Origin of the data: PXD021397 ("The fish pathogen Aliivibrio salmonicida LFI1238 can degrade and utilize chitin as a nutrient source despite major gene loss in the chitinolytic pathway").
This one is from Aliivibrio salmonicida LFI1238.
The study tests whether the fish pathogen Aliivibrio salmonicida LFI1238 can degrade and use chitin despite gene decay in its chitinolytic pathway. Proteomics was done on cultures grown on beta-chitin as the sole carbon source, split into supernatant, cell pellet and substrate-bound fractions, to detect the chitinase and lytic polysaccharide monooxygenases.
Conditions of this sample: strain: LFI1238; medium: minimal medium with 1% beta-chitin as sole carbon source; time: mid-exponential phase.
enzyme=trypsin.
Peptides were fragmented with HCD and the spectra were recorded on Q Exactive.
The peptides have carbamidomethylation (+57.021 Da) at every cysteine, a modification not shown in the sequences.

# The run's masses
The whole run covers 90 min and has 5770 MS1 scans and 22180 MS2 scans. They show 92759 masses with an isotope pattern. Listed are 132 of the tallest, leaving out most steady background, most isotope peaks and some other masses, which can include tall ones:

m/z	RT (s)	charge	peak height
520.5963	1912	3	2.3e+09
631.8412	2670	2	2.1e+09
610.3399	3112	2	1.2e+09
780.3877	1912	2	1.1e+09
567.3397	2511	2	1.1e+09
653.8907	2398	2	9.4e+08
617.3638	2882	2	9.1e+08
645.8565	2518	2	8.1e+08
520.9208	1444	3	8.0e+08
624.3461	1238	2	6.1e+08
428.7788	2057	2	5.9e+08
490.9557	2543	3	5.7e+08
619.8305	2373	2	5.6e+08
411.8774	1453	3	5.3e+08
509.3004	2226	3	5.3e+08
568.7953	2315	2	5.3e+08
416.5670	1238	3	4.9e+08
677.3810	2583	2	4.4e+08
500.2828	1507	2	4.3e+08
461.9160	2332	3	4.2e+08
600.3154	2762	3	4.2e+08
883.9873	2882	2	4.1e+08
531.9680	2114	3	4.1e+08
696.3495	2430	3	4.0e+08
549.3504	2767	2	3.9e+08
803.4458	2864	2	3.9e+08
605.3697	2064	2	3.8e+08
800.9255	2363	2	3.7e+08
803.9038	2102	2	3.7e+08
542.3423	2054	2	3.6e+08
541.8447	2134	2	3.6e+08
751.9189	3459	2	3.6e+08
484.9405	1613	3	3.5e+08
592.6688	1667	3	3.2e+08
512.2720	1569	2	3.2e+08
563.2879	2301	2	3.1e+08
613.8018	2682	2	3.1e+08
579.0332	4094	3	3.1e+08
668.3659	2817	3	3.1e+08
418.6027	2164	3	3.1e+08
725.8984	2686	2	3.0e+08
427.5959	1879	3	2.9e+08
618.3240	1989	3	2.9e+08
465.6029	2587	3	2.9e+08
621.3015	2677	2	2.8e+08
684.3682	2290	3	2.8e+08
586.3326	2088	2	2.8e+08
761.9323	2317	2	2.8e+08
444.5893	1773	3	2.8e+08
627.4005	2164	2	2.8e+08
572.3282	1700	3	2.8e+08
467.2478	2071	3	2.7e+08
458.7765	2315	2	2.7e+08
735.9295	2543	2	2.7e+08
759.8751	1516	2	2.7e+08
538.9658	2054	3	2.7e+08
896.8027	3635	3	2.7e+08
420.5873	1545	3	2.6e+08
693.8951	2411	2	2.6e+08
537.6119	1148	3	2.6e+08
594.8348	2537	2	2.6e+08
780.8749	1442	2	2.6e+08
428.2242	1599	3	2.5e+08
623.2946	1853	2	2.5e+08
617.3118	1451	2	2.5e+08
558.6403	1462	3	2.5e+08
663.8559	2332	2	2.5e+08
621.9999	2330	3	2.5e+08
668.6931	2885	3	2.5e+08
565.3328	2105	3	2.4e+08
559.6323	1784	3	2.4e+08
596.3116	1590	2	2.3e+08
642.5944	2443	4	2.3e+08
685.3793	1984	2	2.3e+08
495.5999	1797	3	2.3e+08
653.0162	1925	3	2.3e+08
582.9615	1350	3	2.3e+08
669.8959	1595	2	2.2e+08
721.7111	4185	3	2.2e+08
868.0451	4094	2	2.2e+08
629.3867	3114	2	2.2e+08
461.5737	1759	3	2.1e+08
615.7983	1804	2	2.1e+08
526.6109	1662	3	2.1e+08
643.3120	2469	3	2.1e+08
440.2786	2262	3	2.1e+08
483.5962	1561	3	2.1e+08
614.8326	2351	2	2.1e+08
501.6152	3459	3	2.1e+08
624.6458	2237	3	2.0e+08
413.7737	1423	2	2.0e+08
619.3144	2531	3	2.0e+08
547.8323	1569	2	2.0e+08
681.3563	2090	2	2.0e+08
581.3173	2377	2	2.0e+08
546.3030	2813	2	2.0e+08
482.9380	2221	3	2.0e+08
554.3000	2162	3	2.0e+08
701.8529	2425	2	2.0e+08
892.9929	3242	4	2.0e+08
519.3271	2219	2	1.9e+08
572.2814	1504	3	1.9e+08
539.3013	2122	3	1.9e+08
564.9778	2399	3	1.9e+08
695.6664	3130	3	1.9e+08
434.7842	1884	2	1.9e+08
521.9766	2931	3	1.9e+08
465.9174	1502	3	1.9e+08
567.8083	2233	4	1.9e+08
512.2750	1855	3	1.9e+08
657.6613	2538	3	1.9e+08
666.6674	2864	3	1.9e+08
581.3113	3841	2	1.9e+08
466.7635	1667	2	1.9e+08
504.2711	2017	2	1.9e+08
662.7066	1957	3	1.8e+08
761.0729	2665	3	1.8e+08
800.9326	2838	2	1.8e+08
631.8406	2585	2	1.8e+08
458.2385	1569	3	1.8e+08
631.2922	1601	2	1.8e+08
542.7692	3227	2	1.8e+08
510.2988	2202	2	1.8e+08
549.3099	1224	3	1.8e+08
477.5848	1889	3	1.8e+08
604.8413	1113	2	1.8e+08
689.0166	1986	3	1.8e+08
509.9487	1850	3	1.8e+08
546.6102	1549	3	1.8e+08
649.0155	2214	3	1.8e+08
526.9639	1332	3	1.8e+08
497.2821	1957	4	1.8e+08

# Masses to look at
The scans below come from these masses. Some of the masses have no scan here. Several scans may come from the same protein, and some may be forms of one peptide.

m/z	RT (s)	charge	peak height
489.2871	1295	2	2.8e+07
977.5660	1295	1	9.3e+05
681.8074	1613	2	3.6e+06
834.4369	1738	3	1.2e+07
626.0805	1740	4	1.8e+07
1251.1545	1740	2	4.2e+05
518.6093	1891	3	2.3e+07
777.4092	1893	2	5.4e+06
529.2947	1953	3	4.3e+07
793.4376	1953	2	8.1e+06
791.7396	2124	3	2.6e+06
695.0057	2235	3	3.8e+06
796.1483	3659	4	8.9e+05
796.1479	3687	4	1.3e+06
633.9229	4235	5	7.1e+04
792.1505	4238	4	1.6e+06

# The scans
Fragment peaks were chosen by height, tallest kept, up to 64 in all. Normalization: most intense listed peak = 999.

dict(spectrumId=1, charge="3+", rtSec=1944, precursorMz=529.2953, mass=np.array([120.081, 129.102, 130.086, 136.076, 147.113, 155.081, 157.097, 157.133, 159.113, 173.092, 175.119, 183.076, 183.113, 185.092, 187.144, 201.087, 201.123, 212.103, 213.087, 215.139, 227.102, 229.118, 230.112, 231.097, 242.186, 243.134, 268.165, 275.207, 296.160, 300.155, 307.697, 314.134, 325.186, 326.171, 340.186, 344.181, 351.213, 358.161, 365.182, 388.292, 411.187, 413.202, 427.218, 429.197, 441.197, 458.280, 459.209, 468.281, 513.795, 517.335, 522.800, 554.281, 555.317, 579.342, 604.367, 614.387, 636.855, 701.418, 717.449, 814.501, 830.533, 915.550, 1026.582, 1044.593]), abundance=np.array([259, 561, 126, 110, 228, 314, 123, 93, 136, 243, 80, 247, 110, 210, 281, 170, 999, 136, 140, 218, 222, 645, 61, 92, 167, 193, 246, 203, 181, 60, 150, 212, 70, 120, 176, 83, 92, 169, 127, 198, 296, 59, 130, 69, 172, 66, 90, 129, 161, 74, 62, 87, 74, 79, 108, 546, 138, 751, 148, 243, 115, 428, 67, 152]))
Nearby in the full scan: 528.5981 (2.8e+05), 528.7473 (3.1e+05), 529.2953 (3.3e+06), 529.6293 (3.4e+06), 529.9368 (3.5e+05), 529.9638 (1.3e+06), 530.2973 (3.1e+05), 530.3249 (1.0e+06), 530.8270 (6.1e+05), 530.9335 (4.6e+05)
Best candidate: EAIDLETISPELKK (confident)
Matched peaks:
- 701.418: y6+
- 129.102: y1-H2O+
- 614.387: y5+
- 915.550: y8+
- 411.187: b4-H2O+
- 183.076: b2-H2O+
- 814.501: y7+
- 173.092: a2+
- 147.113: y1+
- 314.134: SPE internal
- 275.207: y2+
- 388.292: y3+
- 296.160: b3-H2O+
- 340.186: PEL internal
- 201.087: b2+
- 358.161: DLE internal
- 513.795: y9-H2O++
- 1044.593: y9+
- 307.697: y5++
- 636.855: y11++
- 427.218: ISPE internal
- 468.281: PELK internal
- 130.086: y1-NH3+
- 326.171: LET-H2O internal
- 351.213: y6++
- 459.209: DLET internal
- 344.181: LET internal
- 579.342: y10++
- 517.335: y4+
- 429.197: b4+
- 1026.582: y9-H2O+
- 458.280: y8++
- 522.800: y9++
- 300.155: AID internal

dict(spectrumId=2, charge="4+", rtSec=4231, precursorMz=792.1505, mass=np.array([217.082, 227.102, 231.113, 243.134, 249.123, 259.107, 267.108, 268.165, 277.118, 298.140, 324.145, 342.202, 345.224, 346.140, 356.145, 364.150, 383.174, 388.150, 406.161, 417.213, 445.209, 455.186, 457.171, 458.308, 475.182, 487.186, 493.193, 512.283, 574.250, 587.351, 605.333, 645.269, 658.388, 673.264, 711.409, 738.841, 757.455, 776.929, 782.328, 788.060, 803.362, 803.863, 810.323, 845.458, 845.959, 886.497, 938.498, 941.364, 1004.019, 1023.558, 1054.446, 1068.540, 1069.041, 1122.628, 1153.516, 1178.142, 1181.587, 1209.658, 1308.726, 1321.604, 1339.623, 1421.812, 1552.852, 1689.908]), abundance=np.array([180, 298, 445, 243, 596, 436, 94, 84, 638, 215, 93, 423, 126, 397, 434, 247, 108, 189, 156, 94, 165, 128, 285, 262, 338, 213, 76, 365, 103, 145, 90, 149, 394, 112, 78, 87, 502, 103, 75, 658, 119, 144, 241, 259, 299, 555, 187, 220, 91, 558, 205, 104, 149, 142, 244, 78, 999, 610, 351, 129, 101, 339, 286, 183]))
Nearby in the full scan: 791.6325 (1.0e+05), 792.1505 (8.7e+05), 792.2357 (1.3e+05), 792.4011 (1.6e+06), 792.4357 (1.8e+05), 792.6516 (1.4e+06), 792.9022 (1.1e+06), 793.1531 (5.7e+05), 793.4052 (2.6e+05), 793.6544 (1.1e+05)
Best candidate: VIEFESVPEEMWHMLVSVHEVAEIAVR (confident)
Matched peaks:
- 1181.587: y20++
- 788.060: y20+++
- 277.118: EF internal
- 1209.658: y11+
- 249.123: EF-CO internal
- 1023.558: y9+
- 886.497: y8+
- 757.455: y7+
- 259.107: EF-H2O internal
- 356.145: PEE internal
- 342.202: b3+
- 346.140: FES-H2O internal
- 658.388: y6+
- 512.283: y9++
- 1308.726: y12+
- 1421.812: y13+
- 845.959: y15++ 13C
- 227.102: PE internal
- 1552.852: y14+
- 458.308: y4+
- 845.458: y15++
- 364.150: FES internal
- 243.134: IE internal
- 810.323: PEEMWH internal
- 487.186: PEEM internal
- 388.150: EFE-H2O internal
- 938.498: y16++
- 1689.908: y15+
- 217.082: ES internal
- 406.161: EFE internal
- 1069.041: y18++ 13C
- 587.351: y5+
- 1122.628: y10+
- 455.186: MWH internal
- 345.224: y3+
- 673.264: PEEMW internal
- 1068.540: y18++
- 776.929: y14++
- 267.108: HE internal
- 324.145: WH internal
- 1004.019: y17++
- 605.333: y11++
- 711.409: y13++
- 493.193: EFES internal

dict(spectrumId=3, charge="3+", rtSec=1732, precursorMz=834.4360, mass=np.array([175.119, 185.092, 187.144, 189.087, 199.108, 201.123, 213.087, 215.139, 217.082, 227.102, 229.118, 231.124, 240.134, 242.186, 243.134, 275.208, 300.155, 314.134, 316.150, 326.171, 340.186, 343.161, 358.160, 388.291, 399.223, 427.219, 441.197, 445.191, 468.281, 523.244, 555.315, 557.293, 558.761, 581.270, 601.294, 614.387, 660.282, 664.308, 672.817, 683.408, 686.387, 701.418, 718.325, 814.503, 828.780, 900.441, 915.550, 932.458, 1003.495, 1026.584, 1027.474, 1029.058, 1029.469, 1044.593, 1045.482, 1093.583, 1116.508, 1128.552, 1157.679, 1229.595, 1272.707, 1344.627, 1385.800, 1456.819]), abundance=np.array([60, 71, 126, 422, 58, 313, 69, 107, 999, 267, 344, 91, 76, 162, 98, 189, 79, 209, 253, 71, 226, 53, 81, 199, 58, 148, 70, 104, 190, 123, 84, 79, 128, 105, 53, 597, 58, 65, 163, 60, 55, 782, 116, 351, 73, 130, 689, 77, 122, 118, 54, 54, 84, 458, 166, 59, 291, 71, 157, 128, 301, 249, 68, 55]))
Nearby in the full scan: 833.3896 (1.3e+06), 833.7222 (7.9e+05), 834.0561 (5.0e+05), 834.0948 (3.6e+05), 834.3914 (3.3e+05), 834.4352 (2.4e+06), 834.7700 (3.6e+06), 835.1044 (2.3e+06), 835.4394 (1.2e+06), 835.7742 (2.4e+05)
Compared with scan 1, the neutral mass is about 915.42 Da heavier. Shared peaks include scan 1's y2+, y3+, y5+, y6+, y7+, y8+ and y9+. Moved by the same mass: that scan's b2+ to 1116.508 (b10+ here), b4+ to 1344.627 (b12+ here).
Best candidate: SEVENTQKEAIDLETISPELKK (confident)
Matched peaks:
- 217.082: b2+
- 701.418: y6+
- 915.550: y8+
- 614.387: y5+
- 1044.593: y9+
- 189.087: a2+
- 814.503: y7+
- 229.118: EV internal
- 201.123: IS internal
- 1272.707: y11+
- 1116.508: b10+
- 227.102: PE internal
- 316.150: b3+
- 1344.627: b12+
- 340.186: PEL internal
- 314.134: SPE internal
- 388.291: y3+
- 468.281: PELK internal
- 275.208: y2+
- 1045.482: b9+
- 672.817: b12++
- 242.186: LK internal
- 1157.679: y10+
- 427.219: ISPE internal
- 558.761: b10++
- 1229.595: b11+
- 187.144: TI-CO internal
- 523.244: b9++
- 1026.584: y9-H2O+
- 215.139: TI internal
- 445.191: b4+
- 243.134: LE internal
- 358.160: EVE internal
- 300.155: AID internal
- 185.092: SP internal
- 664.308: b12-NH3++
- 683.408: y6-H2O+
- 1093.583: y19++
- 199.108: PE-CO internal
- 399.223: TISP internal
- 660.282: b6+
- 1456.819: y13+
- 1027.474: b9-H2O+
- 1029.058: y18++
- 343.161: VEN internal

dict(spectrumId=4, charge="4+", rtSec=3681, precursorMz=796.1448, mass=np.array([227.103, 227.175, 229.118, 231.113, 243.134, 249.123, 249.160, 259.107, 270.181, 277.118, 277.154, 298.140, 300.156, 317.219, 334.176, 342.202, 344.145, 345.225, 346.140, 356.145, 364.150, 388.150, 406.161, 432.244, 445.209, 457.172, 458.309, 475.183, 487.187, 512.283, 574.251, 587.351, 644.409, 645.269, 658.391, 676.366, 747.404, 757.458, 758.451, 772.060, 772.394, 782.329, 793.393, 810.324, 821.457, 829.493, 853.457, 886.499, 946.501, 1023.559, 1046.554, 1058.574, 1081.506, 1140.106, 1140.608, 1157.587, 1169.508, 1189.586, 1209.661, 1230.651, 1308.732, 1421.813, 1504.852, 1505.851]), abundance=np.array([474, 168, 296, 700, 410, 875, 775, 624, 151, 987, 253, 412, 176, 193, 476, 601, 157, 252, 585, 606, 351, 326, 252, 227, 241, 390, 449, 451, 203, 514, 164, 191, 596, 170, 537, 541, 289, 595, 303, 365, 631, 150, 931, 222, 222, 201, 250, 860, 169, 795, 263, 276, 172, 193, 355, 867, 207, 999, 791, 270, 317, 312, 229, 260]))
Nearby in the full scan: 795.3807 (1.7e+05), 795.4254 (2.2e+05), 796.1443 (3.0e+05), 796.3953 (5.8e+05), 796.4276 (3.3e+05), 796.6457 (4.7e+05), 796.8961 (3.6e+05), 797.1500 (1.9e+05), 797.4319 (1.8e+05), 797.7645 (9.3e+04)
Compared with scan 2, the neutral mass is about 15.98 Da heavier. Shared peaks include scan 2's y6+, y7+, y8+, y9+, y9++, y11+, y12+ and y13+. Moved by the same mass, divided by the ion's charge: scan 2's y15++ to 853.457, y16++ to 946.501, y20++ to 1189.586, y20+++ to 793.393.
Best candidate: VIEFESVPEEMWHM(+15.99)LVSVHEVAEIAVR (confident)
Matched peaks:
- 1189.586: y20++
- 793.393: y20+++
- 1157.587: y20-CH4SO++
- 886.499: y8+
- 1023.559: y9+
- 1209.661: y11+
- 356.145: PEE internal
- 342.202: b3+
- 757.458: y7+
- 346.140: FES-H2O internal
- 658.391: y6+
- 512.283: y9++
- 458.309: y4+
- 364.150: FES internal
- 388.150: EFE-H2O internal
- 1308.732: y12+
- 1421.813: y13+
- 1505.851: y14-CH4SO+ 13C
- 345.225: y3+
- 406.161: EFE internal
- 853.457: y15++
- 1504.852: y14-CH4SO+
- 821.457: y15-CH4SO++
- 810.324: PEEMWH internal
- 487.187: PEEM internal
- 587.351: y5+
- 300.156: EVA internal
- 946.501: y16++

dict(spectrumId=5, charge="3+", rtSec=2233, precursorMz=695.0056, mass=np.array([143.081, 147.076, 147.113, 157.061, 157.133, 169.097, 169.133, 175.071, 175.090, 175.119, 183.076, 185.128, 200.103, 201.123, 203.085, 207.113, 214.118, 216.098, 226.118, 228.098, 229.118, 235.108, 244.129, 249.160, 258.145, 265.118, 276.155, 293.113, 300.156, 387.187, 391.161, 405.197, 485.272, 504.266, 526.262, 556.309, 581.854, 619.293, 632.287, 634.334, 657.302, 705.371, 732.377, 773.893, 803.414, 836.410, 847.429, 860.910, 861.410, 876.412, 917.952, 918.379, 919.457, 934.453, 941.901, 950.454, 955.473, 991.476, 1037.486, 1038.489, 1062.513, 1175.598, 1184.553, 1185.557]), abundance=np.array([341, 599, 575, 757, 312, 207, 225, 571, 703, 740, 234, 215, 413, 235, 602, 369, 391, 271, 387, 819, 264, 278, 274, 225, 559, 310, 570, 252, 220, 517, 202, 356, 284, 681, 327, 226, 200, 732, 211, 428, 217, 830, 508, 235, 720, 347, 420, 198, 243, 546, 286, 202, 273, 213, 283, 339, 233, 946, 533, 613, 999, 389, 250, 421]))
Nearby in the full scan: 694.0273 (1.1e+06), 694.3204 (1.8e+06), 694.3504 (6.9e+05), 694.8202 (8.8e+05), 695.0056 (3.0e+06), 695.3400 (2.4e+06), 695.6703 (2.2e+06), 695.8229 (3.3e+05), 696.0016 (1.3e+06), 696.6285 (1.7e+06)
Best candidate: SSAGSFGADKLAGMAIDVEEK (confident)
Matched peaks:
- 1062.513: y10+
- 991.476: y9+
- 228.098: b3-H2O+
- 157.061: b2-H2O+
- 619.293: y5+
- 803.414: y7+
- 175.090: MA-CO internal
- 504.266: y4+
- 203.085: MA internal
- 147.076: a2+
- 147.113: y1+
- 175.071: b2+
- 276.155: y2+
- 258.145: y2-H2O+
- 387.187: y3-H2O+
- 732.377: y6+
- 847.429: y16++
- 1175.598: y11+
- 207.113: SF-CO internal
- 405.197: y3+
- 157.133: LA-CO internal
- 235.108: SF internal
- 244.129: DK internal
- 919.457: y18++
- 216.098: SAG internal
- 229.118: ID internal
- 773.893: y15++
- 201.123: ID-CO internal
- 300.156: AID internal
- 185.128: LA internal
- 934.453: y8+
- 632.287: b14-NH3++
- 391.161: FGAD internal

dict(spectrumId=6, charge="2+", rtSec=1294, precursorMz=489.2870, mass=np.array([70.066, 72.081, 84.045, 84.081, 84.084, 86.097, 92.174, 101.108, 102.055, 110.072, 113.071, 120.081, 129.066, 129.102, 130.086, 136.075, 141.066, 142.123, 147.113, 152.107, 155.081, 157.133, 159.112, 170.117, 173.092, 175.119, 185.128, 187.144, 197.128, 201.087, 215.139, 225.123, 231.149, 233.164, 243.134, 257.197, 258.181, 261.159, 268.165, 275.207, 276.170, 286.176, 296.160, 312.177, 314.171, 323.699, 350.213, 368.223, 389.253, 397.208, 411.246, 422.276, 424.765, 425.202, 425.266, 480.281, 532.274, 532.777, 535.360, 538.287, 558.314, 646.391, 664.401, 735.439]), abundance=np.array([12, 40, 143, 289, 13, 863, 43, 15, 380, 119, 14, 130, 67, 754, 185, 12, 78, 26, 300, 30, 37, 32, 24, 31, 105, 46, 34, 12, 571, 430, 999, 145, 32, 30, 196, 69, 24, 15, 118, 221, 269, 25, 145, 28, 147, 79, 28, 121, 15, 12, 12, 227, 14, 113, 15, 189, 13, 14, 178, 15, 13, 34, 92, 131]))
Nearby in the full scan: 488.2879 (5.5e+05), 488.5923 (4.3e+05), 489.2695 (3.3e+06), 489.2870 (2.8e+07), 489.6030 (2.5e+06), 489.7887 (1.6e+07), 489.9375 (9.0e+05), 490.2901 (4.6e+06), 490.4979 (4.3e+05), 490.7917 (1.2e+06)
Best candidate: ELAEIFKK (confident)
Matched peaks:
- 215.139: a2+
- 86.097: Imm-L/I
- 129.102: y1-H2O+
- 201.087: AE internal
- 102.055: a1+
- 147.113: y1+
- 84.081: Imm-K-NH3
- 276.170: FK internal
- 422.276: y3+
- 275.207: y2+
- 243.134: b2+
- 480.281: parent-H2O++
- 130.086: y1-NH3+
- 535.360: y4+
- 314.171: b3+
- 225.123: b2-H2O+
- 296.160: b3-H2O+
- 84.045: Imm-E-H2O
- 735.439: y6+
- 120.081: Imm-F
- 368.223: y6++
- 425.202: b4-H2O+
- 173.092: AE-CO internal
- 664.401: y5+
- 323.699: y5-H2O++
- 257.197: y2-H2O+
- 185.128: LA internal
- 646.391: y5-H2O+
- 157.133: LA-CO internal
- 233.164: IF-CO internal
- 286.176: a3+
- 258.181: y2-NH3+
- 538.287: b5-H2O+
- 261.159: IF internal
- 425.266: y7++ 13C
- 389.253: IFK internal
- 101.108: Imm-K
- 424.765: y7++

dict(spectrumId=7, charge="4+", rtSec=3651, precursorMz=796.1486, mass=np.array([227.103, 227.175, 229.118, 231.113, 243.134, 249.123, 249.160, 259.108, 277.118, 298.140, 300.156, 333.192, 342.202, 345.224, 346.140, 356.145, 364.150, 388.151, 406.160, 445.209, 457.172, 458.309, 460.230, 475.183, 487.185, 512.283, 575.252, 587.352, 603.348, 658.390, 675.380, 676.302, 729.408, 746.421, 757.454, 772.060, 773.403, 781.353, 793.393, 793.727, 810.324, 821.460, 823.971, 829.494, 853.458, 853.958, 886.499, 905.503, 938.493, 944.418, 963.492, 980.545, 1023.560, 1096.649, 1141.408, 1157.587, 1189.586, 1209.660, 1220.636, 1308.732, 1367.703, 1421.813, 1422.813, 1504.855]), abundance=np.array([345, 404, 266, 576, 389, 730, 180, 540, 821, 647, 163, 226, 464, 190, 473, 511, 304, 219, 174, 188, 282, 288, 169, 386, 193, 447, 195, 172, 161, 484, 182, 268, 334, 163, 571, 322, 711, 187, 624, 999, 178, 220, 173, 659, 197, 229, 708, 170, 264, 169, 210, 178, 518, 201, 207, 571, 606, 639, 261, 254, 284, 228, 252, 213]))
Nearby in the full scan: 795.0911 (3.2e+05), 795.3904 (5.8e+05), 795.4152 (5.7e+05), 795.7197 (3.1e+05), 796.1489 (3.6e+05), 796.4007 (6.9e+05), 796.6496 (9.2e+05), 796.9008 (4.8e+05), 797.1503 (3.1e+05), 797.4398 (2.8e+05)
Same precursor as scan 4. Shared peaks include that scan's y9+, y9++, y11+, y12+, y13+, y15++, y20++ and y20+++.
Best candidate: VIEFESVPEEMWHM(+15.99)LVSVHEVAEIAVR (likely); else VIEFESVPEEM(+15.99)WHMLVSVHEVAEIAVR (unlikely)
The doubt is over which residue is modified.
Matched peaks for the leading candidate:
- 793.727: y20+++ 13C
- 886.499: y8+
- 1209.660: y11+
- 793.393: y20+++
- 1189.586: y20++
- 1157.587: y20-CH4SO++
- 757.454: y7+
- 1023.560: y9+
- 356.145: PEE internal
- 658.390: y6+
- 346.140: FES-H2O internal
- 342.202: b3+
- 512.283: y9++
- 364.150: FES internal
- 458.309: y4+
- 1308.732: y12+
- 1422.813: y13+ 13C
- 853.958: y15++ 13C
- 1421.813: y13+
- 821.460: y15-CH4SO++
- 388.151: EFE-H2O internal
- 1504.855: y14-CH4SO+
- 853.458: y15++
- 487.185: PEEM internal
- 345.224: y3+
- 810.324: PEEMWH internal
- 406.160: EFE internal
- 587.352: y5+
- 300.156: EVA internal

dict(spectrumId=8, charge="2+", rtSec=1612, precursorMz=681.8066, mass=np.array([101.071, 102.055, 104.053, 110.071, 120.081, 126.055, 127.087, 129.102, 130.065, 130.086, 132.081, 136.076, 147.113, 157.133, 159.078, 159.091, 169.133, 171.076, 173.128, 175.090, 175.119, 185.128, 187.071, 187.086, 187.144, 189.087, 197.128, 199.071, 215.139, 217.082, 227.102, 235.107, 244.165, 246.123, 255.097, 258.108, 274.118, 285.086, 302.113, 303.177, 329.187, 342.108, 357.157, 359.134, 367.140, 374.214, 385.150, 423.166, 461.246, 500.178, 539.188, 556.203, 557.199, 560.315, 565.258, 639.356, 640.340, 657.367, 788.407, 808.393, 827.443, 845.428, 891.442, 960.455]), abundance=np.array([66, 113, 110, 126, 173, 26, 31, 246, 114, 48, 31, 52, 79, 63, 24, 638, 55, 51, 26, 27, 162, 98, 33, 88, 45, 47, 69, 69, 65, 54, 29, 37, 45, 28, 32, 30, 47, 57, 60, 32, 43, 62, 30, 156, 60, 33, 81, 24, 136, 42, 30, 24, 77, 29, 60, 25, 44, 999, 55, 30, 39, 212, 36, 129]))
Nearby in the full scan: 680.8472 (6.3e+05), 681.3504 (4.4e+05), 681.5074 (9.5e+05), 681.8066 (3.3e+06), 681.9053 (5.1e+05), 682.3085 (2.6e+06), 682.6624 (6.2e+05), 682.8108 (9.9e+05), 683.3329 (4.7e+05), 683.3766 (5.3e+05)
Best candidate: ESWDGMPVSAQR (confident)
Matched peaks:
- 657.367: y6+
- 159.091: Imm-W
- 845.428: y8+
- 175.119: y1+
- 359.134: WDG internal
- 461.246: y4+
- 960.455: y9+
- 102.055: a1+
- 104.053: Imm-M
- 385.150: b3-H2O+
- 557.199: b5-H2O+
- 197.128: PV internal
- 199.071: b2-H2O+
- 101.071: Imm-Q
- 302.113: WD internal
- 565.258: y10-NH3++
- 169.133: PV-CO internal
- 788.407: y7+
- 217.082: b2+
- 274.118: SW internal
- 189.087: a2+
- 640.340: y6-NH3+
- 329.187: y6++
- 500.178: b4-H2O+
- 374.214: y3+
- 303.177: y2+
- 560.315: y5+
- 246.123: SW-CO internal
- 639.356: y6-H2O+
- 159.078: SA internal

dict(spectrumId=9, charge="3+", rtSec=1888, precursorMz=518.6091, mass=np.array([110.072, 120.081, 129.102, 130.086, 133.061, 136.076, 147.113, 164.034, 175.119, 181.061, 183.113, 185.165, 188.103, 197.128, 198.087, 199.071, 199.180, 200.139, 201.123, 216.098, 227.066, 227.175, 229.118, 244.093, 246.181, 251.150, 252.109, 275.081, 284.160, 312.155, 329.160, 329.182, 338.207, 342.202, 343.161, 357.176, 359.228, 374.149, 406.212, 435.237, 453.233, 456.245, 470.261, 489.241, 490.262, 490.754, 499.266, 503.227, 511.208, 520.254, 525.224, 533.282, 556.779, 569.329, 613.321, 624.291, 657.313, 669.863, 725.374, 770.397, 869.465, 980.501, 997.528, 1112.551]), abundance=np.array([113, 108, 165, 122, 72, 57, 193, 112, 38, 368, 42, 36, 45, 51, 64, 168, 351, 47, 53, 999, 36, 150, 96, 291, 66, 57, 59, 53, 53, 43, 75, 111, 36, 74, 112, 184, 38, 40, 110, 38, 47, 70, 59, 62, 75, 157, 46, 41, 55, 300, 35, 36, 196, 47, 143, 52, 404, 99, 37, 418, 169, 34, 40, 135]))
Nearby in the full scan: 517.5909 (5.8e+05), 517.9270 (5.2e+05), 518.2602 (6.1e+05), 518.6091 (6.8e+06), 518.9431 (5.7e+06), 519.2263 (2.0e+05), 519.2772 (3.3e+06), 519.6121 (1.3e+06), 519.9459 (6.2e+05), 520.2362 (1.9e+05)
Best candidate: SQLLDQVLHNCVK (confident)
Matched peaks:
- 216.098: b2+
- 770.397: y6+
- 657.313: y5+
- 199.180: LL-CO internal
- 520.254: y4+
- 244.093: DQ internal
- 556.779: y9++
- 147.113: y1+
- 357.176: LDQ internal
- 869.465: y7+
- 199.071: b2-NH3+
- 129.102: y1-H2O+
- 490.754: y8-NH3++
- 227.175: LL internal
- 613.321: y10++
- 1112.551: y9+
- 130.086: y1-NH3+
- 110.072: Imm-H
- 343.161: DQV internal
- 329.182: b3+
- 406.212: y3+
- 669.863: y11++
- 229.118: LD internal
- 329.160: y5++
- 342.202: LLD internal
- 456.245: LDQV internal
- 246.181: y2+
- 198.087: b2-H2O+
- 470.261: QLLD internal
- 252.109: HN internal
- 251.150: LH internal
- 511.208: HNCV internal
- 275.081: NC internal
- 201.123: LD-CO internal
- 499.266: y8++
- 188.103: a2+
- 312.155: b3-NH3+
- 503.227: y4-NH3+
- 374.149: NCV internal
- 997.528: y8+
- 435.237: y7++
- 725.374: y12-NH3++
- 525.224: LHNC internal
- 980.501: y8-NH3+

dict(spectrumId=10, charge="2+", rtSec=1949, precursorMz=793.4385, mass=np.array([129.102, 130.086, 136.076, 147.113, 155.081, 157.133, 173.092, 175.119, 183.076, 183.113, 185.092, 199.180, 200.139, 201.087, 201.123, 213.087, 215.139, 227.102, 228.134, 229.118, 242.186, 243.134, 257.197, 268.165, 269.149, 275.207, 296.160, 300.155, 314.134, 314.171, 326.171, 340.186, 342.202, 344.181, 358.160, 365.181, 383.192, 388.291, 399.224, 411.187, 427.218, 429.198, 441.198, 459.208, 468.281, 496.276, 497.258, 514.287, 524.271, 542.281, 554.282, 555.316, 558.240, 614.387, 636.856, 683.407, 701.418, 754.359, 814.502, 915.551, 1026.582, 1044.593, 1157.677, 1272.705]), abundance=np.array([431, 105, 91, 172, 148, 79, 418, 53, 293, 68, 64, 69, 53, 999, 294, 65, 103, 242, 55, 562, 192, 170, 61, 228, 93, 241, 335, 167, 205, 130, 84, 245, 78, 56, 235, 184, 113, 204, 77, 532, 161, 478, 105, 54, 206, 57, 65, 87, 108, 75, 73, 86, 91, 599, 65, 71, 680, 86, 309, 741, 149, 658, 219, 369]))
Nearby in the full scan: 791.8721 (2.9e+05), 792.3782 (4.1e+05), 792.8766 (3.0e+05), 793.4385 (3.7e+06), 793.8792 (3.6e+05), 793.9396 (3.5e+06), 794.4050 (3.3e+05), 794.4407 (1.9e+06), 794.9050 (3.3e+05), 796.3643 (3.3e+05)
The same neutral mass as scan 1, at another charge and at about the same time. Recurring here: that scan's y2+, y3+, y5+, y6+, y7+, y8+, y9+ and y11++.
Best candidate: EAIDLETISPELKK (confident)
Matched peaks:
- 201.087: b2+
- 915.551: y8+
- 701.418: y6+
- 1044.593: y9+
- 614.387: y5+
- 229.118: ID internal
- 411.187: b4-H2O+
- 429.198: b4+
- 129.102: y1-H2O+
- 173.092: a2+
- 1272.705: y11+
- 296.160: b3-H2O+
- 814.502: y7+
- 201.123: IS internal
- 183.076: b2-H2O+
- 340.186: PEL internal
- 227.102: PE internal
- 275.207: y2+
- 358.160: DLE internal
- 1157.677: y10+
- 468.281: PELK internal
- 314.134: SPE internal
- 388.291: y3+
- 242.186: LK internal
- 147.113: y1+
- 243.134: LE internal
- 300.155: AID internal
- 427.218: ISPE internal
- 1026.582: y9-H2O+
- 314.171: b3+
- 524.271: b5-H2O+
- 130.086: y1-NH3+
- 215.139: TI internal
- 514.287: y9-NH3++
- 754.359: b7-H2O+
- 326.171: LET-H2O internal
- 342.202: IDL internal
- 399.224: TISP internal
- 542.281: b5+
- 683.407: y6-H2O+
- 183.113: IS-H2O internal
- 636.856: y11++
- 185.092: SP internal
- 257.197: y2-H2O+
- 344.181: LET internal
- 459.208: DLET internal

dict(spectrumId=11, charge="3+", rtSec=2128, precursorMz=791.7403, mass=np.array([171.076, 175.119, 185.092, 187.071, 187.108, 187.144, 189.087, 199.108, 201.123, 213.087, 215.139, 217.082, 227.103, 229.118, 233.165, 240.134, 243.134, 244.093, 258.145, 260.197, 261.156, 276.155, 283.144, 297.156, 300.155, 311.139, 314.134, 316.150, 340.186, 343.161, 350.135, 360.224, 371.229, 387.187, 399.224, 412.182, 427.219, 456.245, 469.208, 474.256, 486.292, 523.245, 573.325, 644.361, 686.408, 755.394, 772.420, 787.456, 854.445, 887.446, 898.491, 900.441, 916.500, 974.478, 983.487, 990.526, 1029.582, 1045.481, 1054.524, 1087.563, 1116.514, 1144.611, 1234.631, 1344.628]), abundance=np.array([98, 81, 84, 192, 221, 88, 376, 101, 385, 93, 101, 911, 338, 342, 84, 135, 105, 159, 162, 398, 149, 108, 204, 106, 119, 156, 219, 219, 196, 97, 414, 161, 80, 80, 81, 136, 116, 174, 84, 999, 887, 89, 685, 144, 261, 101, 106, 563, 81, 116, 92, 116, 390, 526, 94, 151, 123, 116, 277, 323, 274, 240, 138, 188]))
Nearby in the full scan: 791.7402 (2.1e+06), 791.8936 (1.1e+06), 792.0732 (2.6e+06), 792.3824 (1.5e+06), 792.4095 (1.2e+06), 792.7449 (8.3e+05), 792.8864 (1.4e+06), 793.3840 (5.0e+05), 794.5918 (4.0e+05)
Compared with scan 3, the neutral mass is about 128.09 Da lighter. Recurring here: that scan's b2+, b3+, b9+, b9++, b10+ and b12+. Moved by the same mass: scan 3's y3+ to 260.197 (y2+ here), y5+ to 486.292 (y4+ here), y6+ to 573.325 (y5+ here), y7+ to 686.408 (y6+ here), y8+ to 787.456 (y7+ here).
Best candidate: SEVENTQKEAIDLETISPELK (confident)
Matched peaks:
- 217.082: b2+
- 486.292: y4+
- 573.325: y5+
- 787.456: y7+
- 260.197: y2+
- 916.500: y8+
- 201.123: IS internal
- 189.087: a2+
- 229.118: EV internal
- 227.103: PE internal
- 1116.514: b10+
- 686.408: y6+
- 1144.611: y10+
- 314.134: SPE internal
- 316.150: b3+
- 340.186: PEL internal
- 1344.628: b12+
- 244.093: EN internal
- 1029.582: y9+
- 300.155: AID internal
- 1045.481: b9+
- 427.219: ISPE internal
- 243.134: LE internal
- 215.139: TI internal
- 199.108: PE-CO internal
- 343.161: VEN internal
- 898.491: y8-H2O+
- 523.245: b9++
- 187.144: TI-CO internal
- 185.092: SP internal
- 399.224: TISP internal
- 371.229: y3-H2O+
Looks chimeric with: SVADGVAEYM(+15.99)AIVNK (2+, m/z 791.89): b2+ 187.108, b3+ 258.145, y2+ 261.156, y3+ 360.224, y7+ 854.445, y8+ 983.487, y9+ 1054.524

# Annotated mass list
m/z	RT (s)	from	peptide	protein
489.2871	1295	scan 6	ELAEIFKK	DUF3069 domain-containing protein (B6ERK7)
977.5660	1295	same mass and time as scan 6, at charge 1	ELAEIFKK	DUF3069 domain-containing protein (B6ERK7)
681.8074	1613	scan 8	ESWDGMPVSAQR	DUF3069 domain-containing protein (B6ERK7)
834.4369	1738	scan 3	SEVENTQKEAIDLETISPELKK	DUF3069 domain-containing protein (B6ERK7)
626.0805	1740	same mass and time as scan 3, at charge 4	SEVENTQKEAIDLETISPELKK	DUF3069 domain-containing protein (B6ERK7)
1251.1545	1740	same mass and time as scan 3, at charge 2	SEVENTQKEAIDLETISPELKK	DUF3069 domain-containing protein (B6ERK7)
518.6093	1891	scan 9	SQLLDQVLHNCVK	DUF3069 domain-containing protein (B6ERK7)
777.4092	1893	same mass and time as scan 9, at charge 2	SQLLDQVLHNCVK	DUF3069 domain-containing protein (B6ERK7)
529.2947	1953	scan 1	EAIDLETISPELKK	DUF3069 domain-containing protein (B6ERK7)
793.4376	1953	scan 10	EAIDLETISPELKK	DUF3069 domain-containing protein (B6ERK7)
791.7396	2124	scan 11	SEVENTQKEAIDLETISPELK	DUF3069 domain-containing protein (B6ERK7)
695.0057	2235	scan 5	SSAGSFGADKLAGMAIDVEEK	luxU
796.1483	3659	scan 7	VIEFESVPEEMWHM(+15.99)LVSVHEVAEIAVR (site uncertain)	DUF3069 domain-containing protein (B6ERK7)
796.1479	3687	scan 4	VIEFESVPEEMWHM(+15.99)LVSVHEVAEIAVR	DUF3069 domain-containing protein (B6ERK7)
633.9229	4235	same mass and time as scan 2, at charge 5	VIEFESVPEEMWHMLVSVHEVAEIAVR	DUF3069 domain-containing protein (B6ERK7)
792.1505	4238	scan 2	VIEFESVPEEMWHMLVSVHEVAEIAVR	DUF3069 domain-containing protein (B6ERK7)

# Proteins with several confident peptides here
- Scans 1, 2, 3, 4, 6, 7, 8, 9, 10 and 11: 7 peptides of DUF3069 domain-containing protein (VSAL_II0586, B6ERK7). These scans cover residues 2-62, 108-120 and 138-145 of its 145 residues.